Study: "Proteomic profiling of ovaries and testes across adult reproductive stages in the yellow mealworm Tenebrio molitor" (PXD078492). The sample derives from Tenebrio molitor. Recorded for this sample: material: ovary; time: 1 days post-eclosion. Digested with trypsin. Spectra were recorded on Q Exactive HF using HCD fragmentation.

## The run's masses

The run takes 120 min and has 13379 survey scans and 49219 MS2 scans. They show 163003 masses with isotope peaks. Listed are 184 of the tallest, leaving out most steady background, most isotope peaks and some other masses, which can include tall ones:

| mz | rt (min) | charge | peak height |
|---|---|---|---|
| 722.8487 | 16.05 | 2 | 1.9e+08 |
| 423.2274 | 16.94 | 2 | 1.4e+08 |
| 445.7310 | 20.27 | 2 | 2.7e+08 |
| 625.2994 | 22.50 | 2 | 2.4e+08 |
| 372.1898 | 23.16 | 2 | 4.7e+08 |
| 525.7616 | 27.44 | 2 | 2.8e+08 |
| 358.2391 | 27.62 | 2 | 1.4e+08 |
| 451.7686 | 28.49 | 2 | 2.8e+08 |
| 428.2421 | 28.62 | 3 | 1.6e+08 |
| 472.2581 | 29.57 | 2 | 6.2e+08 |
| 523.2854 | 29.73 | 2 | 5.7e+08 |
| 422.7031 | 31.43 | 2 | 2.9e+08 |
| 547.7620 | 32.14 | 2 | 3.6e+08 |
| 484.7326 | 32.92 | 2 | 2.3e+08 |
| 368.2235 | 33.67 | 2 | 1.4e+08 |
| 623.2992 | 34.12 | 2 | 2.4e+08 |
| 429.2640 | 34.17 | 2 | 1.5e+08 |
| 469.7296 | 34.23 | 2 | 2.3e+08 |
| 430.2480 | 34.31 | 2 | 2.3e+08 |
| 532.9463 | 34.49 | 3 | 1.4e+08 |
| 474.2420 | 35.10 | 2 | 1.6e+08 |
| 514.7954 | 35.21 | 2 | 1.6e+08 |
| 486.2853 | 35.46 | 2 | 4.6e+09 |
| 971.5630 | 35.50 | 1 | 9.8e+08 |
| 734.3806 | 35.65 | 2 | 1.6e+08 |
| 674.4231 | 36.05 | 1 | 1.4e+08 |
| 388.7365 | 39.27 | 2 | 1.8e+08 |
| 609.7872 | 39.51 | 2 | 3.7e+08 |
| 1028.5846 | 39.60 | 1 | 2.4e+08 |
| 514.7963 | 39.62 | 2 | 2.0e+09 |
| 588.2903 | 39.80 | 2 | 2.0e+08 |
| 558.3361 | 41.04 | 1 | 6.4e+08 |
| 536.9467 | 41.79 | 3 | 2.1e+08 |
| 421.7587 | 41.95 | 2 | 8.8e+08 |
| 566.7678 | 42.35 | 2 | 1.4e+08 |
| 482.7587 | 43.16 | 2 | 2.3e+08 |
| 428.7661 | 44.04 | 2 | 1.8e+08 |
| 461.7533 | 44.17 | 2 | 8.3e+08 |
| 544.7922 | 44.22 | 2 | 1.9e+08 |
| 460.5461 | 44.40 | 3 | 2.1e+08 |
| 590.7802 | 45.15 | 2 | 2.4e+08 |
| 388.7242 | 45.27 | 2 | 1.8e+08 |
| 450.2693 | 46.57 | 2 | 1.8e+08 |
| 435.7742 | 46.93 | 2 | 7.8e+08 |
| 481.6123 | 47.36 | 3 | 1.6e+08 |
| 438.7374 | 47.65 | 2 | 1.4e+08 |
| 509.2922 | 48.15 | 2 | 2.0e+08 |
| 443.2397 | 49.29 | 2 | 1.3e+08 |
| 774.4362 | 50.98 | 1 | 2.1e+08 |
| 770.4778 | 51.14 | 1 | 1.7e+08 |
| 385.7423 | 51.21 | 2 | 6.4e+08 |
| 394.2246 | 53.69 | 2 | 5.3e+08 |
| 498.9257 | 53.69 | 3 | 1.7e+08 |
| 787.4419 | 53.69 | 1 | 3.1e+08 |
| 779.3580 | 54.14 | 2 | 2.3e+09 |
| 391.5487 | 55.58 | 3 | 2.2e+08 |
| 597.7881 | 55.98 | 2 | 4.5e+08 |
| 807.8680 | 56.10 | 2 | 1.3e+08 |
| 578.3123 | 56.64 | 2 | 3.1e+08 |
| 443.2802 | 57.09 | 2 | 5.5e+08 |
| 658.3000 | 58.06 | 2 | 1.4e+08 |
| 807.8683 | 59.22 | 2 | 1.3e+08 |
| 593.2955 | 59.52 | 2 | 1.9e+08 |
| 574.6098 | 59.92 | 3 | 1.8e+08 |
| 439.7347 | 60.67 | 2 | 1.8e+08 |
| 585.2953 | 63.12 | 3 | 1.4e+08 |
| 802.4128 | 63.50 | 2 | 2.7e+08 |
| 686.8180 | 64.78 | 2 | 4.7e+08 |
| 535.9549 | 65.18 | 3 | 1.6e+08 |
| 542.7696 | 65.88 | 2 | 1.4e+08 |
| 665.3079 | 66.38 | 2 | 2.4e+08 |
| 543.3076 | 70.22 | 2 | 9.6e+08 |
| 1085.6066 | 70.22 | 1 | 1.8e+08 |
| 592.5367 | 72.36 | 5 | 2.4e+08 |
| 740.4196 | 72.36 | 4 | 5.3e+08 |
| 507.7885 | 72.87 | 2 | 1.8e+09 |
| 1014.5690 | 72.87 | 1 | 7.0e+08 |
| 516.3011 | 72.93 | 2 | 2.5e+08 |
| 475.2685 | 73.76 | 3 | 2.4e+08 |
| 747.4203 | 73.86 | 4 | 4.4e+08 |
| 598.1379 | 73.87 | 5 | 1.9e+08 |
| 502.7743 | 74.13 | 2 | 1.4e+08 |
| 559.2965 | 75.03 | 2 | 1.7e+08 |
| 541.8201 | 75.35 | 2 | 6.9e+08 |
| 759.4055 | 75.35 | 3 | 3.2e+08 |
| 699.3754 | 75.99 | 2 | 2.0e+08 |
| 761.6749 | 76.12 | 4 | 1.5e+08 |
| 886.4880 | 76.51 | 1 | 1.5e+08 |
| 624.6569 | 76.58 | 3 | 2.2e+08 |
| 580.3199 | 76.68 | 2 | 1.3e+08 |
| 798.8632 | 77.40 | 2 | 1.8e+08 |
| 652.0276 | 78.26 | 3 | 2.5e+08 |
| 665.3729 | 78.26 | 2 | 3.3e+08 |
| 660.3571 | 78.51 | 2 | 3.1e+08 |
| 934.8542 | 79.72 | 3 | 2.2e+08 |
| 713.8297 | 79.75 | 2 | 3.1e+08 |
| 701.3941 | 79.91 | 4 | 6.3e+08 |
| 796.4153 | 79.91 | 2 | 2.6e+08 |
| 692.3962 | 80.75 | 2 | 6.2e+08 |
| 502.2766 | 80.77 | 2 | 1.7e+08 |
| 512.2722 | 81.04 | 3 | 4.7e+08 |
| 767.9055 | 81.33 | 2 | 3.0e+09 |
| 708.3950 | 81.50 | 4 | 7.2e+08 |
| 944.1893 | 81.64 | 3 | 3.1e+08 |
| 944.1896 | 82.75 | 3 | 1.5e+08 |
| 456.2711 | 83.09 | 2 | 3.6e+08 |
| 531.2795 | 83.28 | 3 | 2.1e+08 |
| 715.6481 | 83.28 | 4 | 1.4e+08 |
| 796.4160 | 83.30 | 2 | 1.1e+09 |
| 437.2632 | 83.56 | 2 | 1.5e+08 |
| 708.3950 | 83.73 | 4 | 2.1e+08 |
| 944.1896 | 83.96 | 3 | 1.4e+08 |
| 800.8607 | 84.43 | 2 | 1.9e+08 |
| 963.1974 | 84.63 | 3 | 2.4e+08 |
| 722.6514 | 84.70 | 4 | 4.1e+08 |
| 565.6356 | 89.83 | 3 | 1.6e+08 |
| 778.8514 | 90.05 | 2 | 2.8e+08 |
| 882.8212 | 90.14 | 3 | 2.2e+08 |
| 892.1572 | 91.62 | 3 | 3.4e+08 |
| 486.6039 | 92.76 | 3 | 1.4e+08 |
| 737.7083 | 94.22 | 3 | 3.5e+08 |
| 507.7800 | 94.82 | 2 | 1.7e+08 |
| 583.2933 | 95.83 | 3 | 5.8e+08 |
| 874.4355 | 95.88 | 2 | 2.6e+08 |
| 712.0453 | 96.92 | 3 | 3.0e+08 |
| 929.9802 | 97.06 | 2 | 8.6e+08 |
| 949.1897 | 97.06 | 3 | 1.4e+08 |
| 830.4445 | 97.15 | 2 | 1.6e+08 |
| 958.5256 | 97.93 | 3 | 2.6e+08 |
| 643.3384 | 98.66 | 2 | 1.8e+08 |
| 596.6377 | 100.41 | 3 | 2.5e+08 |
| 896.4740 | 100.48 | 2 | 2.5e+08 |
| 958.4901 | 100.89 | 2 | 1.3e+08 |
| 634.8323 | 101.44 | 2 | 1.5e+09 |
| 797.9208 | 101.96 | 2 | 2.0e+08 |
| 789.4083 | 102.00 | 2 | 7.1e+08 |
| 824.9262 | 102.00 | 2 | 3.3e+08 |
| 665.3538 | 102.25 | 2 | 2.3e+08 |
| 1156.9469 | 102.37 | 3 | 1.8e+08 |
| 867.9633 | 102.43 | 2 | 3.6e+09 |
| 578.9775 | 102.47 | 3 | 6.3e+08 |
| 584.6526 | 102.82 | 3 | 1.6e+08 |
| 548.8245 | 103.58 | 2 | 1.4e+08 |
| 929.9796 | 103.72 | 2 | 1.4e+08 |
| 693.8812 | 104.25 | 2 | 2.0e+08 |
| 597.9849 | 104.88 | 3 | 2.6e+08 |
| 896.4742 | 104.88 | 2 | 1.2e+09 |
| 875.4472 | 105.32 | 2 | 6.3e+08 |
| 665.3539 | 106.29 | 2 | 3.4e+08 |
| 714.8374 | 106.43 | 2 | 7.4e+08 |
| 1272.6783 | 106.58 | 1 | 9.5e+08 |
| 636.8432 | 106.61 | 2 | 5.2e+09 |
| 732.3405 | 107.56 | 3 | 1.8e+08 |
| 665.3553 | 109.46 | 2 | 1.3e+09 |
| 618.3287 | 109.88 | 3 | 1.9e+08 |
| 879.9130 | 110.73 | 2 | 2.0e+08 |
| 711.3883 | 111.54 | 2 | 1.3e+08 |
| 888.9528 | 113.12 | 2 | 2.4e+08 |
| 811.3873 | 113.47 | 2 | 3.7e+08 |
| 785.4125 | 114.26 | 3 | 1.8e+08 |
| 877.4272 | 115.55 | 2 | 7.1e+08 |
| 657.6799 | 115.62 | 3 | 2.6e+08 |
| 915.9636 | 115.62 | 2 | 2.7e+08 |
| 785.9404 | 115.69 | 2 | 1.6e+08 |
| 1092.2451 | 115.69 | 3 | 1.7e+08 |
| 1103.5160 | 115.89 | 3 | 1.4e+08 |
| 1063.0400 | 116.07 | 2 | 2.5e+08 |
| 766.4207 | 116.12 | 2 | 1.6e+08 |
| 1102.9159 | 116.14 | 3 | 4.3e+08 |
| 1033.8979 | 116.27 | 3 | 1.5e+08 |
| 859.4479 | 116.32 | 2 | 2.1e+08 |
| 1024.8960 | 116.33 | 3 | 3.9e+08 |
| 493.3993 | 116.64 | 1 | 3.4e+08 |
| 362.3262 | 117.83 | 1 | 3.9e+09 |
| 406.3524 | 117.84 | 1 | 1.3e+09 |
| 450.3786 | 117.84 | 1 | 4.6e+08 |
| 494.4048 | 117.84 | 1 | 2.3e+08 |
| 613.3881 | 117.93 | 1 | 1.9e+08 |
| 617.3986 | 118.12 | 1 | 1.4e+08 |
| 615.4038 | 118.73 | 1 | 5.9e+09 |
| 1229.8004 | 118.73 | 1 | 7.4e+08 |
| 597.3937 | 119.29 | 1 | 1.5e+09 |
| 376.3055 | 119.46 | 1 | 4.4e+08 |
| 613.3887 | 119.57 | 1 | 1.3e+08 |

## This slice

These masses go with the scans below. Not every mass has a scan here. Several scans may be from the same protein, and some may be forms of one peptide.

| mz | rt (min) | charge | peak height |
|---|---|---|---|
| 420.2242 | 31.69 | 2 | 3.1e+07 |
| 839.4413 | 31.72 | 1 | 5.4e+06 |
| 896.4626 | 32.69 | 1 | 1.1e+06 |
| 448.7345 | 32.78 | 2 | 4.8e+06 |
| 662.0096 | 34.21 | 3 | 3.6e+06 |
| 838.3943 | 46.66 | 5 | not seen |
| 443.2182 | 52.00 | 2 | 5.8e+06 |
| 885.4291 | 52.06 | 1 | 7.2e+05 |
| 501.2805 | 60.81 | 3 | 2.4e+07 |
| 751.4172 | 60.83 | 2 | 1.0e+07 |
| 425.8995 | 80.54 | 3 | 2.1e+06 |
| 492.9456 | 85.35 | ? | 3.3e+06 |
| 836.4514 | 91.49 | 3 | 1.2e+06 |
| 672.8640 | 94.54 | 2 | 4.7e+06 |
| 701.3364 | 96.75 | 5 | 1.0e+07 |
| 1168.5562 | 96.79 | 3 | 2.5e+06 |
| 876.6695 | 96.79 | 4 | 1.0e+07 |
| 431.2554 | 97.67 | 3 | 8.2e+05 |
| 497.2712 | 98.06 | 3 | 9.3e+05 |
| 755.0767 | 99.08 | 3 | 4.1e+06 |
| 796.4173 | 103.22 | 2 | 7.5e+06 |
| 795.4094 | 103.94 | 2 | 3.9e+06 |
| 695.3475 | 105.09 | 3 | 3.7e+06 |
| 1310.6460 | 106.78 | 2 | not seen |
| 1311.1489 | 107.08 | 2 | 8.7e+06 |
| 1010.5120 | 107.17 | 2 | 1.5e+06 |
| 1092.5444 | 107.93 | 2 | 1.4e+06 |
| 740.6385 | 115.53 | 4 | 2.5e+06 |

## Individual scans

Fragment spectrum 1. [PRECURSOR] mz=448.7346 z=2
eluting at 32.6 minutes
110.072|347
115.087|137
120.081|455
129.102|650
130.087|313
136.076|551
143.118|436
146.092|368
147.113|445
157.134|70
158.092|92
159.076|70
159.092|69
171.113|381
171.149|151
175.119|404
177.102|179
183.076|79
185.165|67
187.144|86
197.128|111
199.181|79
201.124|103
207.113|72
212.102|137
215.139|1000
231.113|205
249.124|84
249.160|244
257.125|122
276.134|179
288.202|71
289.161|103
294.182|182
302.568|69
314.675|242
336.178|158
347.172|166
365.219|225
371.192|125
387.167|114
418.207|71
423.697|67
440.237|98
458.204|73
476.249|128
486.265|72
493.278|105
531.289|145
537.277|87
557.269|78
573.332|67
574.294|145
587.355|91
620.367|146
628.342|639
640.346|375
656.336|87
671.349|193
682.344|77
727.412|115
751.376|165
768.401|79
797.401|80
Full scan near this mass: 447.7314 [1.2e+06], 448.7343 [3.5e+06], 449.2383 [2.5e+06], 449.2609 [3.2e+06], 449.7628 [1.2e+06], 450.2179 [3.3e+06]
Fragment annotation: 120.08 F immonium, 129.10 y1-H2O, 130.09 y1-NH3, 147.11 y1, 257.13 b2, 294.18 y2, 347.17 int. FQA, 365.22 y3, 387.17 b3-NH3, 476.25 y4-NH3, 493.28 y4, 640.35 y5, 751.38 y6-NH3, 768.40 y6
Peptide call: [+57.0215]-AQFQAFK
Confidence: fairly confident, 90%
Source protein: ATP synthase subunit d, mitochondrial (GEV33_005226, A0A8J6LE00)

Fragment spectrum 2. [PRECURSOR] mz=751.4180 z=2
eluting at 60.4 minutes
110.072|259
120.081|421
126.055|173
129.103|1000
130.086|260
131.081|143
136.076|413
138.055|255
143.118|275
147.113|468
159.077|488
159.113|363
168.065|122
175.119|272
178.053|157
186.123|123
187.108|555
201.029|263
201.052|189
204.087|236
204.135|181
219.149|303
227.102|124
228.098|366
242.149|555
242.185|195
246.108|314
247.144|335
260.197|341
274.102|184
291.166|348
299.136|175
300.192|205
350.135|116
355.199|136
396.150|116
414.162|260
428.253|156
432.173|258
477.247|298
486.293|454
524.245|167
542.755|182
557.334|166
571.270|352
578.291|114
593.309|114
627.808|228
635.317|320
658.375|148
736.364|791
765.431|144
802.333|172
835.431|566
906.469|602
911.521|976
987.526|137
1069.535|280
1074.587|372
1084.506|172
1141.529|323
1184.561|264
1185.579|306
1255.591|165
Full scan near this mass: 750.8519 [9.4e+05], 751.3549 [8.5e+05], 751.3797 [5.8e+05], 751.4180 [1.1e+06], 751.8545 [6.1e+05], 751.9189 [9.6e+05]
Fragment annotation: 129.10 y1-H2O, 130.09 y1-NH3, 136.08 Y immonium, 147.11 y1, 159.11 a2, 187.11 b2, 242.19 y2-H2O, 260.20 y2, 300.19 b3, 355.20 int. PEK, 428.25 b4, 486.29 y4, 557.33 y5, 593.31 y10-NH3^2, 658.38 y11^2, 911.52 y8, 1074.59 y9
Peptide call: SVLQYPEKAPEIK
Confidence: confident, 99%
Source protein: ATP synthase subunit d, mitochondrial (GEV33_005226, A0A8J6LE00)
Looks chimeric with: TGSADYAVTGTWSGK [z=2] - 159.08 b2, 204.14 y2, 246.11 b3, 291.17 y3, 432.17 b5, 477.25 y4, 578.29 y5, 635.32 y6, 736.36 y7, 835.43 y8, 906.47 y9, 1069.54 y10, 1184.56 y11, 1255.59 y12

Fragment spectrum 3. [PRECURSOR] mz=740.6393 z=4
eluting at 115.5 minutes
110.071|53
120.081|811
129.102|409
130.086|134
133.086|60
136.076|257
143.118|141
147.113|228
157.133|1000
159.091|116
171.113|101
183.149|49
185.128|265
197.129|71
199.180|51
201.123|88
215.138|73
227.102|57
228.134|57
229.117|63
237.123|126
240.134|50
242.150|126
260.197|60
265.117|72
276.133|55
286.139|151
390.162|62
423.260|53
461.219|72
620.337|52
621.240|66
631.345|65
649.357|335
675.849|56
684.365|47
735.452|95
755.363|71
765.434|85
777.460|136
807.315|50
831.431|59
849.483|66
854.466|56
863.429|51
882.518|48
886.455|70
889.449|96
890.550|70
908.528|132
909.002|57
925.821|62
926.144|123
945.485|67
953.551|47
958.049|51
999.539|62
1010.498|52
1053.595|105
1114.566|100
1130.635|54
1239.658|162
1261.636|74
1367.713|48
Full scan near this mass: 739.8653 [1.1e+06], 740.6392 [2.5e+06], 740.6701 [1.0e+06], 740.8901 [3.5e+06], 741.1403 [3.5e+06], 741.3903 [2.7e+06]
Fragment annotation: 120.08 F immonium, 129.10 y1-H2O, 130.09 y1-NH3, 136.08 Y immonium, 143.12 int. IG-CO, 147.11 y1, 157.13 a2, 171.11 int. IG, 185.13 b2, 197.13 int. LT-H2O, 201.12 int. LD-CO, 215.14 int. LT, 227.10 int. PE, 229.12 int. LD, 242.15 b3, 260.20 y2, 276.13 int. FQ, 286.14 int. GLD, 423.26 y3, 620.34 y10^2, 631.35 y5-H2O, 649.36 y5, 675.85 y11-NH3^2, 684.37 y11^2, 777.46 y6, 831.43 y13^2, 889.45 b16^2, 925.82 y23^3, 945.49 y15^2, 1053.60 y8, 1239.66 y10, 1367.71 y11
Peptide call: AIGLDLTEKEIDFFQGEYLKPEYLK
Confidence: confident, 99%
Source protein: Glutathione transferase (GEV33_002668, A0A8J6HT02)

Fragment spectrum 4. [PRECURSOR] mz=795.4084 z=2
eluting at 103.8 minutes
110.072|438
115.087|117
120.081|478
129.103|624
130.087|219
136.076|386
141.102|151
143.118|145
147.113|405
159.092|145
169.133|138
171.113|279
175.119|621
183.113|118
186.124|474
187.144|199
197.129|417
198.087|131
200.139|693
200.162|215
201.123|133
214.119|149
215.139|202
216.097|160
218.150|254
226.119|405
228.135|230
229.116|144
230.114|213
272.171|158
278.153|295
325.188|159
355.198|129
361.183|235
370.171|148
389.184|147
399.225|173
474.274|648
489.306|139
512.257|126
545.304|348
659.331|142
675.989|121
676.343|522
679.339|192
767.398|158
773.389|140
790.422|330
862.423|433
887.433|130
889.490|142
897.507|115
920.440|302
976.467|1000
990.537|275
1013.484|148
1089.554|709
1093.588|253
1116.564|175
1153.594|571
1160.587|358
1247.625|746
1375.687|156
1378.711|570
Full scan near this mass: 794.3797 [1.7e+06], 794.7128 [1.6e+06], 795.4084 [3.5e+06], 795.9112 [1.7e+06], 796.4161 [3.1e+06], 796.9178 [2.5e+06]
Fragment annotation: 159.09 W immonium, 175.12 y1, 187.14 a2, 197.13 b2-H2O, 215.14 b2, 325.19 b3-H2O, 361.18 y3, 545.30 y5, 676.34 y6, 679.34 y12-H2O^2, 862.42 y7, 976.47 y8, 1089.55 y9, 1160.59 y10, 1247.63 y11, 1375.69 y12
Peptide call: ITQSAINWMALADR
Confidence: confident, 99%
Source protein: ATP synthase subunit d, mitochondrial (GEV33_005226, A0A8J6LE00)

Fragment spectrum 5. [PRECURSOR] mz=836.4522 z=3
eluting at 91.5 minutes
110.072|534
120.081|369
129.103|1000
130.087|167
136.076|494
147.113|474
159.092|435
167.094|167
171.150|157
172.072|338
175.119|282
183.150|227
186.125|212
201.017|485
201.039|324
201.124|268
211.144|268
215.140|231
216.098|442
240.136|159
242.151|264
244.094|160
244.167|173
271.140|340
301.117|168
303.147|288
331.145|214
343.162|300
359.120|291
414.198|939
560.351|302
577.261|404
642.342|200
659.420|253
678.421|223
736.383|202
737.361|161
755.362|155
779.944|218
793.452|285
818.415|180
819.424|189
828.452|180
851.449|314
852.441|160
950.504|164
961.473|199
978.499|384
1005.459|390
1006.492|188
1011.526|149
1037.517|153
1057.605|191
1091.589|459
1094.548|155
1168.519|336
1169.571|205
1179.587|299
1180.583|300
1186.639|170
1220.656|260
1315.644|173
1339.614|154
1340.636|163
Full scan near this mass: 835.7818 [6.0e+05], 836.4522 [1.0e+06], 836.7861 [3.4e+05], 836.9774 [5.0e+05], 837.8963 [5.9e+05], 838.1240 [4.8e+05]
Fragment annotation: 110.07 H immonium, 129.10 y1-H2O, 130.09 y1-NH3, 147.11 y1, 172.07 b2, 271.14 b3, 414.20 int. VEGQ, 560.35 y5, 659.42 y6, 737.36 b7, 950.50 a9, 961.47 b9-NH3, 978.50 b9, 1057.61 y10, 1091.59 b10, 1186.64 y11
Peptide call: NGVLTDHQLLEVEGQNVVGLKDK at M+2
Confidence: fairly confident, 90%
Source protein: PDZ domain-containing protein (GEV33_013944, A0A8J6H678)

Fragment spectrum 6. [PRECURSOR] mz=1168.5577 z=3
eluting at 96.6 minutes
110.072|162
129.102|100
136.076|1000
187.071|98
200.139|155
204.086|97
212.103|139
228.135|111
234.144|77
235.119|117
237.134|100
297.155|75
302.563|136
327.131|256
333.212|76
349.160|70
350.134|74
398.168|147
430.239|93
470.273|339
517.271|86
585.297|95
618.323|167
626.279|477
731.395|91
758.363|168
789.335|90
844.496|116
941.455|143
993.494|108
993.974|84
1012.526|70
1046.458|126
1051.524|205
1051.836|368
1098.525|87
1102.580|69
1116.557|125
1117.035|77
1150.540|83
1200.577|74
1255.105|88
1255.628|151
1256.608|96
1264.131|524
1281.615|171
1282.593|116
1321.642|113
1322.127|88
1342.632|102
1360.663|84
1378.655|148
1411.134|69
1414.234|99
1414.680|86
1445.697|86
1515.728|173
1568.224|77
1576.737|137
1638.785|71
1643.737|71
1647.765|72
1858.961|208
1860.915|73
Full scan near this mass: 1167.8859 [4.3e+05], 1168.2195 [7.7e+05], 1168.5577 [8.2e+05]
Fragment annotation: 110.07 H immonium, 129.10 y1-H2O, 136.08 Y immonium, 187.07 b2, 200.14 int. IN-CO, 212.10 int. PN, 228.14 int. IN, 234.14 y2, 235.12 int. PH, 237.13 int. HV, 327.13 int. PND, 333.21 y3, 349.16 int. PHN, 350.13 b3, 398.17 int. PNDA, 470.27 y4, 585.30 y5, 626.28 int. PNDALD, 758.36 y13^2, 941.46 y8, 993.97 b17^2, 1150.54 y10-NH3, 1255.11 y21-H2O^2, 1255.63 y21-NH3^2, 1264.13 y21^2, 1281.62 y11, 1321.64 y22^2, 1515.73 y13, 1568.22 y27-NH3^2, 1576.74 y27^2
Peptide call: DAYPNDALDPINRPTFWPHNPEEQVDHVSK at M+2
Confidence: fairly confident, 90%
Source protein: ATP synthase subunit d, mitochondrial (GEV33_005226, A0A8J6LE00)

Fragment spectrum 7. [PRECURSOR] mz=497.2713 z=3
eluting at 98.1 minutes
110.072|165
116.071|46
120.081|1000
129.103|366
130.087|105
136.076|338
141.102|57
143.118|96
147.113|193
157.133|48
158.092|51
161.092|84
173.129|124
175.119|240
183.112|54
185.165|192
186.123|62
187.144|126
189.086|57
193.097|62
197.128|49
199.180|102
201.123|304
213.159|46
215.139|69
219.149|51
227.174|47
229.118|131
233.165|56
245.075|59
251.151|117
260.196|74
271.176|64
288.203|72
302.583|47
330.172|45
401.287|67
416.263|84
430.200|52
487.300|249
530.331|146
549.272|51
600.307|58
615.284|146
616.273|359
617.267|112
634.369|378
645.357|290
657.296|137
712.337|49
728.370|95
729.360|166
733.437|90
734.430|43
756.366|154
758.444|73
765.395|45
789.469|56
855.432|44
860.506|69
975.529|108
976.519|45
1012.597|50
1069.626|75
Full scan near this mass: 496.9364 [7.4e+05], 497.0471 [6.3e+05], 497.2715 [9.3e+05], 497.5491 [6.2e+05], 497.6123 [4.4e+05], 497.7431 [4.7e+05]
Fragment annotation: 110.07 H immonium, 120.08 F immonium, 158.09 y1-NH3, 175.12 y1, 251.15 b2, 271.18 y2-NH3, 288.20 y2, 416.26 y3, 487.30 y4, 634.37 y5, 657.30 b6, 728.37 a7, 733.44 y6, 756.37 b7, 855.43 b8
Peptide call: LHFDSGVVFAQLR at M+1
Confidence: confident, 99%
Source protein: Glutathione transferase (GEV33_002668, A0A8J6HT02)

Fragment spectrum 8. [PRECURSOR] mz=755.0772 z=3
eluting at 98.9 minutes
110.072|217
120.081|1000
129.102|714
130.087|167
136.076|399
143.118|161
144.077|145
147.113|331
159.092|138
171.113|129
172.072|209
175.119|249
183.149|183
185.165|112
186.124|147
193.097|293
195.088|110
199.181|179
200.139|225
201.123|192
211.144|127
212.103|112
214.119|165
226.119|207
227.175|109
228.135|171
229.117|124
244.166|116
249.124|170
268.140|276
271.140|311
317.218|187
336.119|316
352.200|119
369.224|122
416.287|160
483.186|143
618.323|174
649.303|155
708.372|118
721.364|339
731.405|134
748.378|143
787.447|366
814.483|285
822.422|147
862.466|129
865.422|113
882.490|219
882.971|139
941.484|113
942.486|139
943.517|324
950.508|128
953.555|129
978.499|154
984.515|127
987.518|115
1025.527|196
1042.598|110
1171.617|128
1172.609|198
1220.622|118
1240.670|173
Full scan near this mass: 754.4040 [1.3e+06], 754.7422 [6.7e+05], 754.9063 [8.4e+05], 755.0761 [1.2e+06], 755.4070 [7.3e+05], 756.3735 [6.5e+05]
Fragment annotation: 110.07 H immonium, 129.10 y1-H2O, 130.09 y1-NH3, 144.08 a2, 147.11 y1, 172.07 b2, 271.14 b3, 317.22 y3, 416.29 y4, 814.48 y8, 865.42 b8, 943.52 y9, 950.51 a9, 978.50 b9, 987.52 y18-H2O^2, 1042.60 y10, 1171.62 y11, 1220.62 b11
Peptide call: NGVLTDHQLLEVEGQNVVGLK at M+1
Confidence: confident, 99%
Source protein: PDZ domain-containing protein (GEV33_013944, A0A8J6H678)

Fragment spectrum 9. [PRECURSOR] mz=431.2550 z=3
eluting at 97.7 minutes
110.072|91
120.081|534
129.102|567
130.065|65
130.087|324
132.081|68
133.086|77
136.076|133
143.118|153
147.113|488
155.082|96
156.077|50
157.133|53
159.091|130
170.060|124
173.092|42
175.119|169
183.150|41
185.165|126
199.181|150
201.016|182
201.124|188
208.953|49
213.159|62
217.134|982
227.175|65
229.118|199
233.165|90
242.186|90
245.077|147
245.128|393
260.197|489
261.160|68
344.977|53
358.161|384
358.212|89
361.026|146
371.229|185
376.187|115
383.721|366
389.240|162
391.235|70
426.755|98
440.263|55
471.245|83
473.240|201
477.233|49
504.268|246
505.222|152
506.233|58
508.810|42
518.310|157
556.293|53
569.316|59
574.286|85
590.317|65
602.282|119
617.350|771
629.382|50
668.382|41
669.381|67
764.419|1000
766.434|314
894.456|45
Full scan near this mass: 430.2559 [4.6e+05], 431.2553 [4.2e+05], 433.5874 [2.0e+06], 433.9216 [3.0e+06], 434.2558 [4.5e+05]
Fragment annotation: none
Peptide call: unidentified

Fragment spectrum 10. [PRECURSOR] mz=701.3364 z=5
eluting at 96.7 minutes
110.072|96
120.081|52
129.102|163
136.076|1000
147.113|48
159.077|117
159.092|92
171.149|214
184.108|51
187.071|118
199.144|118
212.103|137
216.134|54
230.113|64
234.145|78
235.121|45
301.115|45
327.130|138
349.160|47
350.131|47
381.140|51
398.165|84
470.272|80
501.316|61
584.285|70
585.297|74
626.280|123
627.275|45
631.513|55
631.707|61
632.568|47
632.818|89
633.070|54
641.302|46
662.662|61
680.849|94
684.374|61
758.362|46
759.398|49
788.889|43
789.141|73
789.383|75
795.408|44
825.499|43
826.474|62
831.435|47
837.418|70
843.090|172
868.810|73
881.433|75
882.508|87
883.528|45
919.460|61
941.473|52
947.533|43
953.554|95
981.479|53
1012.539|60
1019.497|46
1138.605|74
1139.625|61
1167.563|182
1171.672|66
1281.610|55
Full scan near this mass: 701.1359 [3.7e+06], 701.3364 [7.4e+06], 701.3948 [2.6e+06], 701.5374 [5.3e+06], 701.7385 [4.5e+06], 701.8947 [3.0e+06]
Fragment annotation: 110.07 H immonium, 120.08 F immonium, 129.10 y1-H2O, 136.08 Y immonium, 147.11 y1, 159.08 a2, 159.09 W immonium, 184.11 int. PN-CO, 187.07 b2, 212.10 int. PN, 216.13 y2-H2O, 234.15 y2, 235.12 int. PH, 301.12 int. NDA, 327.13 int. PND, 349.16 int. PHN, 350.13 b3, 398.17 int. PNDA, 470.27 y4, 584.29 y10^2, 585.30 y5, 626.28 int. PNDALD, 641.30 y11^2, 684.37 y6, 758.36 y13^2, 795.41 y7-NH3, 843.09 y21^3, 881.43 y22^3, 941.47 y8, 1167.56 y10, 1281.61 y11
Peptide call: DAYPNDALDPINRPTFWPHNPEEQVDHVSK at M+1
Confidence: fairly confident, 90%
Source protein: ATP synthase subunit d, mitochondrial (GEV33_005226, A0A8J6LE00)

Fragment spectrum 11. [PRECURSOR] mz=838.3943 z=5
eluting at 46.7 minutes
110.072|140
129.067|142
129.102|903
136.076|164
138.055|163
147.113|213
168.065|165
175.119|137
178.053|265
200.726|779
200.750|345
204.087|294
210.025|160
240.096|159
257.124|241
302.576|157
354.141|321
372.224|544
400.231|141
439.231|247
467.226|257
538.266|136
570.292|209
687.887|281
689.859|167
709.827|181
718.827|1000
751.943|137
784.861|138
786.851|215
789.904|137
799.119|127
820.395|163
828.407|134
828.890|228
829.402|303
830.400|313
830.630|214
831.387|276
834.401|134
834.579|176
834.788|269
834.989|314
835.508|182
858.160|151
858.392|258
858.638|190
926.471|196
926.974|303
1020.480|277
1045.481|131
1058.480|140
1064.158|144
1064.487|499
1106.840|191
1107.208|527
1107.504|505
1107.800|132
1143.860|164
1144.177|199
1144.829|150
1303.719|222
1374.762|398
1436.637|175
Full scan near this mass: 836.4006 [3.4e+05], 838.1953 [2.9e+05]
Fragment annotation: none
Peptide call: none found

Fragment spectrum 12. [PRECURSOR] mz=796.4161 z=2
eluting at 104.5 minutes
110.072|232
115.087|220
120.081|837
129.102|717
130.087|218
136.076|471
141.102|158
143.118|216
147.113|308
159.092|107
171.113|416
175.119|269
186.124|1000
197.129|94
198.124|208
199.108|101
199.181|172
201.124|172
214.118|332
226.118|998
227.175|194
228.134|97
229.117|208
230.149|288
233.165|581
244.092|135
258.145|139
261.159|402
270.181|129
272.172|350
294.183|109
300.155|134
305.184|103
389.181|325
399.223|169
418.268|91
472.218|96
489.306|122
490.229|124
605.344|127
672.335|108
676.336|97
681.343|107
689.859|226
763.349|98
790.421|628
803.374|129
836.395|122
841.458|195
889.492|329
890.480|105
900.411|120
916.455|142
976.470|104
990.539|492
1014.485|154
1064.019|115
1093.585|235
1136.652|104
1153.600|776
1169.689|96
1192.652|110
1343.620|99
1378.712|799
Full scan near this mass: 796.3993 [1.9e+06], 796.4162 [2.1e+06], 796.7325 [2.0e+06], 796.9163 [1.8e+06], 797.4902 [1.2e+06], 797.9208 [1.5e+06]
Fragment annotation: 159.09 W immonium, 175.12 y1, 197.13 b2-H2O, 676.34 y6, 976.47 y8
Peptide call: ITQSAINWMALADR at M+2
Confidence: doubtful, 25%
Could also be: GRFSWESRPRTGR [doubtful, 10%]
Different peptides fit this precursor.
Source protein: ATP synthase subunit d, mitochondrial (GEV33_005226, A0A8J6LE00), if the peptide is right

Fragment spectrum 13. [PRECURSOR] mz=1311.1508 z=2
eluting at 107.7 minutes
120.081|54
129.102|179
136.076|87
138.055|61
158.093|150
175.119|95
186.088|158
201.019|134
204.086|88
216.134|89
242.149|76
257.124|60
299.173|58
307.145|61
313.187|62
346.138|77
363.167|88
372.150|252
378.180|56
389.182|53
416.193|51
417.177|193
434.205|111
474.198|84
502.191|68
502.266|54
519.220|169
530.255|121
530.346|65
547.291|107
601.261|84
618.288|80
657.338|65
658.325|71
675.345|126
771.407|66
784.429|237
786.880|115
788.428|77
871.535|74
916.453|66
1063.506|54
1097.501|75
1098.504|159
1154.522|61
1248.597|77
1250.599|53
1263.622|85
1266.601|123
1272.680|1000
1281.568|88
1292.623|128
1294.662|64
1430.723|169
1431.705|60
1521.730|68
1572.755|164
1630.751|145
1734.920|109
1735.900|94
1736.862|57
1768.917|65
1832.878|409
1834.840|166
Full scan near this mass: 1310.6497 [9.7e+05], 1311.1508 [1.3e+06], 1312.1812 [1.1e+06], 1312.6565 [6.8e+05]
Fragment annotation: 136.08 Y immonium, 158.09 y1-NH3, 175.12 y1, 313.19 int. ALQ, 346.14 b3-NH3, 363.17 b3, 416.19 b4-H2O, 417.18 b4-NH3, 434.21 b4, 502.27 int. QIPY, 530.26 b5-NH3, 547.29 b5, 657.34 b6-H2O, 658.33 b6-NH3, 675.35 b6, 771.41 b7-NH3, 786.88 y14^2, 788.43 b7, 1063.51 y9, 1263.62 y11, 1572.76 y14, 1832.88 y16
Peptide call: QYAALQIPYPPDTVSTQIDSQER at M+1
Confidence: fairly confident, 90%
Source protein: ATP synthase subunit d, mitochondrial (GEV33_005226, A0A8J6LE00)

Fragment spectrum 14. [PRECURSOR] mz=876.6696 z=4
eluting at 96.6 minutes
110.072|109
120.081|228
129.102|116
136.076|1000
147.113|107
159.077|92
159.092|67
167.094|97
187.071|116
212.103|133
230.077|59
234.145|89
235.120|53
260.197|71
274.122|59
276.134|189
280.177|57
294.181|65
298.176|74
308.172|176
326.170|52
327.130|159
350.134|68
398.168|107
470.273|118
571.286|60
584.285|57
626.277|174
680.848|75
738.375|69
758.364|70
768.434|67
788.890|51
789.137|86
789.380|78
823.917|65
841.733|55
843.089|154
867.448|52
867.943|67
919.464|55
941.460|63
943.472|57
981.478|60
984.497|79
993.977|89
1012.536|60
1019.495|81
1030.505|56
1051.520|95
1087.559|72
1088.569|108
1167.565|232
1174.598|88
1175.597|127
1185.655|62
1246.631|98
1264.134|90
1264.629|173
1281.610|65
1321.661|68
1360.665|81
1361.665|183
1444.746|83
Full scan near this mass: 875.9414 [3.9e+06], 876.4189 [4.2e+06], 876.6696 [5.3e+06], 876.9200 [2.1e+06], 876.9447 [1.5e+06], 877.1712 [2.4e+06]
Fragment annotation: 110.07 H immonium, 120.08 F immonium, 129.10 y1-H2O, 136.08 Y immonium, 147.11 y1, 159.08 a2, 159.09 W immonium, 187.07 b2, 212.10 int. PN, 230.08 int. ND, 234.15 y2, 235.12 int. PH, 326.17 int. LDP, 327.13 int. PND, 350.13 b3, 398.17 int. PNDA, 470.27 y4, 584.29 y10^2, 626.28 int. PNDALD, 758.36 y13^2, 788.89 y27^4, 789.14 y27^4 isotope, 843.09 y21^3, 941.46 y8, 993.98 b17^2, 1051.52 y27^3, 1167.57 y10, 1264.13 y21^2, 1264.63 y21^2 isotope, 1281.61 y11
Peptide call: DAYPNDALDPINRPTFWPHNPEEQVDHVSK at M+2
Confidence: fairly confident, 90%
Source protein: ATP synthase subunit d, mitochondrial (GEV33_005226, A0A8J6LE00)

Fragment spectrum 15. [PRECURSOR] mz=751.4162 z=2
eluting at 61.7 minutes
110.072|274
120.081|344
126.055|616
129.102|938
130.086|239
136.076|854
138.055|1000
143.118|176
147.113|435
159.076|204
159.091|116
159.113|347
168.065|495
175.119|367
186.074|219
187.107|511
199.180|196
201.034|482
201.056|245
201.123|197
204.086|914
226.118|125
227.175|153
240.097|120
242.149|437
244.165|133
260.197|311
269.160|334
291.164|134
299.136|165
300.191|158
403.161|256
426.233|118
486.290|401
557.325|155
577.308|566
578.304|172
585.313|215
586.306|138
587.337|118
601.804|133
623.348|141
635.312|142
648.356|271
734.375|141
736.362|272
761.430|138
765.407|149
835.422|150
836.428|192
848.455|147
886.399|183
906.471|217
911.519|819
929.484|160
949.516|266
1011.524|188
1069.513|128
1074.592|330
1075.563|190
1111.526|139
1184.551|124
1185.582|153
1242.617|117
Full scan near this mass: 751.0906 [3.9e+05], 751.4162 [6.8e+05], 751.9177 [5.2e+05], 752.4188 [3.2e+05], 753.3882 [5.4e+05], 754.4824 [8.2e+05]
The same precursor as scan 2. The peaks in common include scan 2's b2, b3, y1, y2, y4, y5, y8 and y9.
Fragment annotation: 129.10 y1-H2O, 130.09 y1-NH3, 136.08 Y immonium, 147.11 y1, 159.11 a2, 187.11 b2, 260.20 y2, 300.19 b3, 426.23 int. PEKA, 486.29 y4, 557.33 y5, 911.52 y8, 1074.59 y9
Peptide call: SVLQYPEKAPEIK
Confidence: confident, 99%
Source protein: ATP synthase subunit d, mitochondrial (GEV33_005226, A0A8J6LE00)

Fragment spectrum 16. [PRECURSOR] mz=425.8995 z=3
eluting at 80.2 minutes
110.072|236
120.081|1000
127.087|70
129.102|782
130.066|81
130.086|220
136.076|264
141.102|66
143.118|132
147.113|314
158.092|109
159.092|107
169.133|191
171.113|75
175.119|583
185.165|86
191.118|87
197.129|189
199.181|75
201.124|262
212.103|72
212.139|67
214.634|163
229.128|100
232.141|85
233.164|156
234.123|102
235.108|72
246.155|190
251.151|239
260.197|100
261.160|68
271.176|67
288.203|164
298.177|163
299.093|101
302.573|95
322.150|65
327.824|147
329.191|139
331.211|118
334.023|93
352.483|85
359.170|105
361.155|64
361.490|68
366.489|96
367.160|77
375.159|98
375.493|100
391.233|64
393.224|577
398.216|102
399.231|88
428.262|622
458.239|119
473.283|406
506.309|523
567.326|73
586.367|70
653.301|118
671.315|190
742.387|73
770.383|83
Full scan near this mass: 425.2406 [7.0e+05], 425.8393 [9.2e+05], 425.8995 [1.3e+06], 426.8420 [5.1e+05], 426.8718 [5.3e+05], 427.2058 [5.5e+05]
Fragment annotation: 110.07 H immonium, 120.08 F immonium, 158.09 y1-NH3, 175.12 y1, 229.13 y2-NH3, 246.16 y2, 251.15 b2, 393.22 y3, 398.22 b3, 506.31 y4, 653.30 b6-H2O, 671.32 b6, 742.39 a7, 770.38 b7
Peptide call: LHFESGVLFAR
Confidence: confident, 99%
Source protein: Glutathione transferase (GEV33_002668, A0A8J6HT02)

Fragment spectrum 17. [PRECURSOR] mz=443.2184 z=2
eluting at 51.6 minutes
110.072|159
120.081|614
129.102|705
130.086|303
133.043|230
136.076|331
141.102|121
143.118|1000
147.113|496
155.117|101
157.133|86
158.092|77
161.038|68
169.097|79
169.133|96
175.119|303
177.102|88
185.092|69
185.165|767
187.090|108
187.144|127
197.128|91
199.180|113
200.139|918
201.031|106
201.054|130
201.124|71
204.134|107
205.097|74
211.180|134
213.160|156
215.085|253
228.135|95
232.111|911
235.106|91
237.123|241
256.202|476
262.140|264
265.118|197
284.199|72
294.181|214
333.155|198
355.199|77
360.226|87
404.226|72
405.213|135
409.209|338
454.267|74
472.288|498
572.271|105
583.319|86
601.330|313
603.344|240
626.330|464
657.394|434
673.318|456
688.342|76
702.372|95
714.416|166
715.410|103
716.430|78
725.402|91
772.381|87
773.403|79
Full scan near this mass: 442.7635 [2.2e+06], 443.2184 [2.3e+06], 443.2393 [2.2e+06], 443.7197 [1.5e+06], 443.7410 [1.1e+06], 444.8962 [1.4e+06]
Fragment annotation: 120.08 F immonium, 129.10 y1-H2O, 130.09 y1-NH3, 133.04 a1, 147.11 y1, 232.11 a2, 294.18 y2, 333.16 int. GFQ, 404.23 y3-H2O, 405.21 y3-NH3, 626.33 y5, 725.40 y6
Peptide call: C[+57.0215]VGFQFK
Confidence: confident, 99%
Source protein: PDZ domain-containing protein (GEV33_013944, A0A8J6H678)

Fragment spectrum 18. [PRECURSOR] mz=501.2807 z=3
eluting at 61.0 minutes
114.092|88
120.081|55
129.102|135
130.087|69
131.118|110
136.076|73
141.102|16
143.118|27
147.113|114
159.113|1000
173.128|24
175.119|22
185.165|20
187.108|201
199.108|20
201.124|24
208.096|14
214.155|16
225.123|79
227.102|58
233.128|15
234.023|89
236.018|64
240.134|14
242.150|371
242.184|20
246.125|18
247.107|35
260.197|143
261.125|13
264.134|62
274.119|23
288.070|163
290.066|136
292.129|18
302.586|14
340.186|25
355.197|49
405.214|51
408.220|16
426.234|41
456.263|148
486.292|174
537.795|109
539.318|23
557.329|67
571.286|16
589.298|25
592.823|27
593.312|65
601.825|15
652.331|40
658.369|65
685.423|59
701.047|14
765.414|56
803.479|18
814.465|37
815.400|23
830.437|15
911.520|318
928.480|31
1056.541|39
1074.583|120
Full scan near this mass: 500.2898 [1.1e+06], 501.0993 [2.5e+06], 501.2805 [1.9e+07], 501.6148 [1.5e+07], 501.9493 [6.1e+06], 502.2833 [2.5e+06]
The same neutral mass as scan 2, at another charge. The peaks in common include that scan's b2, y1, y2, y4, y5, y8, y9 and y11^2.
Fragment annotation: 129.10 y1-H2O, 130.09 y1-NH3, 136.08 Y immonium, 147.11 y1, 159.11 a2, 187.11 b2, 199.11 int. PE-CO, 214.16 int. LQ-CO, 227.10 int. PE, 233.13 int. YP-CO, 242.15 int. LQ, 260.20 y2, 261.13 int. YP, 264.13 int. QY-CO, 292.13 int. QY, 340.19 int. PEI, 355.20 int. PEK, 405.21 int. LQY, 426.23 int. PEKA, 456.26 y8^2, 486.29 y4, 537.80 y9^2, 539.32 y5-H2O, 557.33 y5, 592.82 y10-H2O^2, 593.31 y10-NH3^2, 601.83 y10^2, 652.33 int. PEKAPE, 658.37 y11^2, 685.42 y6, 814.47 y7, 911.52 y8, 928.48 b8-NH3, 1074.58 y9
Peptide call: SVLQYPEKAPEIK
Confidence: confident, 99%
Source protein: ATP synthase subunit d, mitochondrial (GEV33_005226, A0A8J6LE00)

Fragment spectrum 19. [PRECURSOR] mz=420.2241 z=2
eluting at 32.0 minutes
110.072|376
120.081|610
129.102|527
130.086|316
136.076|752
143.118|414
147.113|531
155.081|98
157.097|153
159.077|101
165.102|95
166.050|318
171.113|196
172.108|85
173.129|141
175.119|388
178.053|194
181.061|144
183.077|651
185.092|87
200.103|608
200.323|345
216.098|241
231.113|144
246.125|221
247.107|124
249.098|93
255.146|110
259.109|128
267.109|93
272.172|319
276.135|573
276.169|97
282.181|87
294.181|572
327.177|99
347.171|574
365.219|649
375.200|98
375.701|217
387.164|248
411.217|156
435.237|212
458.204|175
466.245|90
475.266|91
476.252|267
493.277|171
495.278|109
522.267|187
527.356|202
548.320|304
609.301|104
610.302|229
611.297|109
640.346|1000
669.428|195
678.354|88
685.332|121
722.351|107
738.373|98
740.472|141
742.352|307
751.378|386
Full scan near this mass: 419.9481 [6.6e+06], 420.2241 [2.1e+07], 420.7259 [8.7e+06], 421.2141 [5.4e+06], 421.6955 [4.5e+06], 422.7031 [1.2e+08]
Compared with scan 1, the neutral mass is about 57.02 Da lighter. The peaks in common include scan 1's y1, y2, y3, y4 and y5. Shifted by that mass: scan 1's b2 to 200.10.
Fragment annotation: 120.08 F immonium, 129.10 y1-H2O, 130.09 y1-NH3, 147.11 y1, 172.11 a2, 183.08 b2-NH3, 200.10 b2, 276.14 int. QF, 276.17 y2-H2O, 294.18 y2, 347.17 b3, 365.22 y3, 411.22 parent-H2O^2, 458.20 b4-NH3, 475.27 y4-H2O, 476.25 y4-NH3, 493.28 y4, 640.35 y5, 751.38 y6-NH3
Peptide call: AQFQAFK
Confidence: confident, 99%
Source protein: ATP synthase subunit d, mitochondrial (GEV33_005226, A0A8J6LE00)

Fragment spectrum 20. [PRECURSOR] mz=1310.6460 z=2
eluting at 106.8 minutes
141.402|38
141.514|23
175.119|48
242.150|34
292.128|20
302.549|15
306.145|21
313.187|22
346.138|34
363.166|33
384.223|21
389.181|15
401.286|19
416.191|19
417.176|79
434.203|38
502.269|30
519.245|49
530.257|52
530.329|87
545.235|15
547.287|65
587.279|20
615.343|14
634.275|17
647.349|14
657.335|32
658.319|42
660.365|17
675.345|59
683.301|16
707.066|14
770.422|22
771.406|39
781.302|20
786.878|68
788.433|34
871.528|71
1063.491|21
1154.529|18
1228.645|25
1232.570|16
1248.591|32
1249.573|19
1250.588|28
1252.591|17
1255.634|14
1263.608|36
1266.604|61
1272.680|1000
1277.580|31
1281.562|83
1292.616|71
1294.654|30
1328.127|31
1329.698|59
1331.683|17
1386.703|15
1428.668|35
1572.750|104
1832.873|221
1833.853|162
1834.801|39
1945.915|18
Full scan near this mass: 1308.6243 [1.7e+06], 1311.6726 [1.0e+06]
Fragment annotation: 175.12 y1, 292.13 b2, 306.15 int. YAA, 313.19 int. ALQ, 346.14 b3-NH3, 363.17 b3, 384.22 int. AALQ, 416.19 b4-H2O, 417.18 b4-NH3, 434.20 b4, 519.25 y4, 530.26 b5-NH3, 547.29 b5, 634.28 y5, 647.35 a6, 657.34 b6-H2O, 658.32 b6-NH3, 675.35 b6, 770.42 b7-H2O, 771.41 b7-NH3, 786.88 y14^2, 788.43 b7, 1063.49 y9, 1263.61 y11, 1572.75 y14, 1832.87 y16
Peptide call: QYAALQIPYPPDTVSTQIDSQER
Confidence: confident, 99%
Source protein: ATP synthase subunit d, mitochondrial (GEV33_005226, A0A8J6LE00)

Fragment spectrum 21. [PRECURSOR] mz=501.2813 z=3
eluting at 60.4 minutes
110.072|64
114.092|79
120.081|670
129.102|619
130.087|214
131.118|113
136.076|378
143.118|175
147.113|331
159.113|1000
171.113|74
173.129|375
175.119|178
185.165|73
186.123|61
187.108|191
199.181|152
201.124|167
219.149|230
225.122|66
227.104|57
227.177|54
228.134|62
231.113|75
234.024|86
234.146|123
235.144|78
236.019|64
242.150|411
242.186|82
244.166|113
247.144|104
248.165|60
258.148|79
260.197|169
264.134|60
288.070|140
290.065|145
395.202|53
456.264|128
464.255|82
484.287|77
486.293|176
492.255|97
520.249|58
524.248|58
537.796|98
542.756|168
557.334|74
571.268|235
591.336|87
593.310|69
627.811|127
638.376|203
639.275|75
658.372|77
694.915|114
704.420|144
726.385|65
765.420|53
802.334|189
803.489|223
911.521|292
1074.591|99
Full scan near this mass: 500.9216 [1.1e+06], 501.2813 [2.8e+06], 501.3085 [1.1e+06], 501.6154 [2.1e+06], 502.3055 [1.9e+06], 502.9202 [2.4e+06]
The same neutral mass as scan 2, in a different charge state and at about the same time. The peaks in common include scan 2's b2, y1, y2, y4, y5, y8, y9 and y11^2.
Fragment annotation: 129.10 y1-H2O, 130.09 y1-NH3, 136.08 Y immonium, 147.11 y1, 159.11 a2, 187.11 b2, 242.19 y2-H2O, 260.20 y2, 456.26 y8^2, 464.26 b8-H2O^2, 486.29 y4, 537.80 y9^2, 557.33 y5, 593.31 y10-NH3^2, 658.37 y11^2, 911.52 y8, 1074.59 y9
Peptide call: SVLQYPEKAPEIK
Confidence: confident, 99%
Source protein: ATP synthase subunit d, mitochondrial (GEV33_005226, A0A8J6LE00)

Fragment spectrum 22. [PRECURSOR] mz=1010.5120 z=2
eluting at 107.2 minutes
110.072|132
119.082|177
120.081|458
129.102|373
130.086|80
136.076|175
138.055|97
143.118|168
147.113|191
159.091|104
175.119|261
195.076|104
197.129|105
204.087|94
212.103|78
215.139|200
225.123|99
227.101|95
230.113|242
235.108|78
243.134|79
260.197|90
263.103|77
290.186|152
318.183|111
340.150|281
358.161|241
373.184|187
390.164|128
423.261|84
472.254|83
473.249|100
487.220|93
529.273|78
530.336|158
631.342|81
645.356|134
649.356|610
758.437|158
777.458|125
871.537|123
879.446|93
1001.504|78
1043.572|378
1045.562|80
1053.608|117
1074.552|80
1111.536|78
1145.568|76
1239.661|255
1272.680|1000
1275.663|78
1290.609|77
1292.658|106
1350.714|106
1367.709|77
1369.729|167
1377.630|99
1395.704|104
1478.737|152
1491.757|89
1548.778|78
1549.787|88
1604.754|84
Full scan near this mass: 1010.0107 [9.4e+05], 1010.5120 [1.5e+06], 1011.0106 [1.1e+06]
Fragment annotation: 120.08 F immonium, 129.10 y1-H2O, 130.09 y1-NH3, 136.08 Y immonium, 147.11 y1, 215.14 a2, 225.12 b2-H2O, 243.13 b2, 260.20 y2, 340.15 b3-H2O, 358.16 b3, 390.16 int. PEY, 423.26 y3, 487.22 b4-H2O, 631.34 y5-H2O, 649.36 y5, 777.46 y6, 1001.50 parent-NH3^2, 1053.61 y8, 1239.66 y10, 1367.71 y11
Peptide call: EIDFFQGEYLKPEYLK at M+1
Confidence: confident, 99%
Source protein: Glutathione transferase (GEV33_002668, A0A8J6HT02)

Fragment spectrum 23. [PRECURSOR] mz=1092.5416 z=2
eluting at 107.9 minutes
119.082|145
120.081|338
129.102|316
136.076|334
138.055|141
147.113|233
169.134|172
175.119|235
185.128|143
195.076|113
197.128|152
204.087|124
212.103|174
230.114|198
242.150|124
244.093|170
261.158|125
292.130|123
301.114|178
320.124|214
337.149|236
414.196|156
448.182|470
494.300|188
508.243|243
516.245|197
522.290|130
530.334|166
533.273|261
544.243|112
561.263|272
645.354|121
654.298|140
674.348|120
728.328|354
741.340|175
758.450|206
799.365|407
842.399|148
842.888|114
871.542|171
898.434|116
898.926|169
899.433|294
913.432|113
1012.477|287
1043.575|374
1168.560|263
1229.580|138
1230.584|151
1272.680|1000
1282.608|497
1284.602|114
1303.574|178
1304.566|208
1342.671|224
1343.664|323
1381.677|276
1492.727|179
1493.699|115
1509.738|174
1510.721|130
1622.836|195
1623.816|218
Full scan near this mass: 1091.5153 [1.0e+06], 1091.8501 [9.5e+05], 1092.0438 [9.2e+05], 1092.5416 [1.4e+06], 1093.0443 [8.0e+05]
Fragment annotation: 120.08 F immonium, 129.10 y1-H2O, 136.08 Y immonium, 147.11 y1, 292.13 a3, 301.11 int. GDQ, 320.12 b3, 414.20 int. GDQI, 448.18 b4, 508.24 y4, 533.27 a5, 544.24 b5-NH3, 561.26 b5, 674.35 b6, 728.33 y6, 799.37 y7, 898.43 y8, 899.43 y8 isotope, 1012.48 y9, 1168.56 y11, 1282.61 y12, 1381.68 y13, 1509.74 y14
Peptide call: FGDQILQVNGVNVAGYTMEK at M+1
Confidence: fairly confident, 85%
Could also be: FGDQILQ[+0.9840]VNGVNVAGYTMEK [doubtful, 15%]
Either deamidation, or the instrument picked a heavier isotope.
Source protein: PDZ domain-containing protein (GEV33_013944, A0A8J6H678)

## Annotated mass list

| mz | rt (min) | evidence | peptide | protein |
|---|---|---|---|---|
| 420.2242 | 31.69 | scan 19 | AQFQAFK | ATP synthase subunit d, mitochondrial (A0A8J6LE00) |
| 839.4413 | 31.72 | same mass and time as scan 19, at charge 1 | AQFQAFK | ATP synthase subunit d, mitochondrial (A0A8J6LE00) |
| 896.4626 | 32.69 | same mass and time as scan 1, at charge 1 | [+57.0215]-AQFQAFK | ATP synthase subunit d, mitochondrial (A0A8J6LE00) |
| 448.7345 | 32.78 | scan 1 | [+57.0215]-AQFQAFK | ATP synthase subunit d, mitochondrial (A0A8J6LE00) |
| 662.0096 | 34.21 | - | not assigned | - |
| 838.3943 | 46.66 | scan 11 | not assigned | - |
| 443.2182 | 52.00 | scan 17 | C[+57.0215]VGFQFK | PDZ domain-containing protein (A0A8J6H678) |
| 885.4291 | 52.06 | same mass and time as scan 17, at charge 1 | C[+57.0215]VGFQFK | PDZ domain-containing protein (A0A8J6H678) |
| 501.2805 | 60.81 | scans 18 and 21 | SVLQYPEKAPEIK | ATP synthase subunit d, mitochondrial (A0A8J6LE00) |
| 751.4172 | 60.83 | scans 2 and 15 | SVLQYPEKAPEIK | ATP synthase subunit d, mitochondrial (A0A8J6LE00) |
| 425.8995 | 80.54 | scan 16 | LHFESGVLFAR | Glutathione transferase (A0A8J6HT02) |
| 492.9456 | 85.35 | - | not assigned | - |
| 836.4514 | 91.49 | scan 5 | NGVLTDHQLLEVEGQNVVGLKDK at M+2 | PDZ domain-containing protein (A0A8J6H678) |
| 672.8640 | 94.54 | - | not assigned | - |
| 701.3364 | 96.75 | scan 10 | DAYPNDALDPINRPTFWPHNPEEQVDHVSK at M+1 | ATP synthase subunit d, mitochondrial (A0A8J6LE00) |
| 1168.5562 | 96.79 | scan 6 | DAYPNDALDPINRPTFWPHNPEEQVDHVSK at M+2 | ATP synthase subunit d, mitochondrial (A0A8J6LE00) |
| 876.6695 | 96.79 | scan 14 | DAYPNDALDPINRPTFWPHNPEEQVDHVSK at M+2 | ATP synthase subunit d, mitochondrial (A0A8J6LE00) |
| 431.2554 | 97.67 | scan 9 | not assigned | - |
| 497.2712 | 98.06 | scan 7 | LHFDSGVVFAQLR at M+1 | Glutathione transferase (A0A8J6HT02) |
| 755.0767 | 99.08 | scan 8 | NGVLTDHQLLEVEGQNVVGLK at M+1 | PDZ domain-containing protein (A0A8J6H678) |
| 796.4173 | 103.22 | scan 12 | ITQSAINWMALADR at M+2 (only a guess) | ATP synthase subunit d, mitochondrial (A0A8J6LE00), if the peptide is right |
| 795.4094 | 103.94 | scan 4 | ITQSAINWMALADR | ATP synthase subunit d, mitochondrial (A0A8J6LE00) |
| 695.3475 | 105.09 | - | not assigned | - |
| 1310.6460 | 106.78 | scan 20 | QYAALQIPYPPDTVSTQIDSQER | ATP synthase subunit d, mitochondrial (A0A8J6LE00) |
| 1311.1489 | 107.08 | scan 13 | QYAALQIPYPPDTVSTQIDSQER at M+1 | ATP synthase subunit d, mitochondrial (A0A8J6LE00) |
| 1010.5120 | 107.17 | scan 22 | EIDFFQGEYLKPEYLK at M+1 | Glutathione transferase (A0A8J6HT02) |
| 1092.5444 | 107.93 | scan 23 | FGDQILQVNGVNVAGYTMEK at M+1 | PDZ domain-containing protein (A0A8J6H678) |
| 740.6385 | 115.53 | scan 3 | AIGLDLTEKEIDFFQGEYLKPEYLK | Glutathione transferase (A0A8J6HT02) |

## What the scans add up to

- Scans 1, 2, 4, 6, 10, 13, 14, 15, 18, 19, 20 and 21: 5 peptides of ATP synthase subunit d, mitochondrial (GEV33_005226, A0A8J6LE00). These scans cover residues 6-19, 26-32, 41-53, 73-95 and 138-167 of its 174 residues. Scan 12 may belong here too.
- Scans 3, 7, 16 and 22: 4 peptides of Glutathione transferase (GEV33_002668, A0A8J6HT02). These scans cover residues 23-47, 100-110 and 301-313 of its 607 residues.
- Scans 5, 8, 17 and 23: 4 peptides of PDZ domain-containing protein (GEV33_013944, A0A8J6H678). These scans cover residues 154-173, 208-214 and 230-252 of its 298 residues.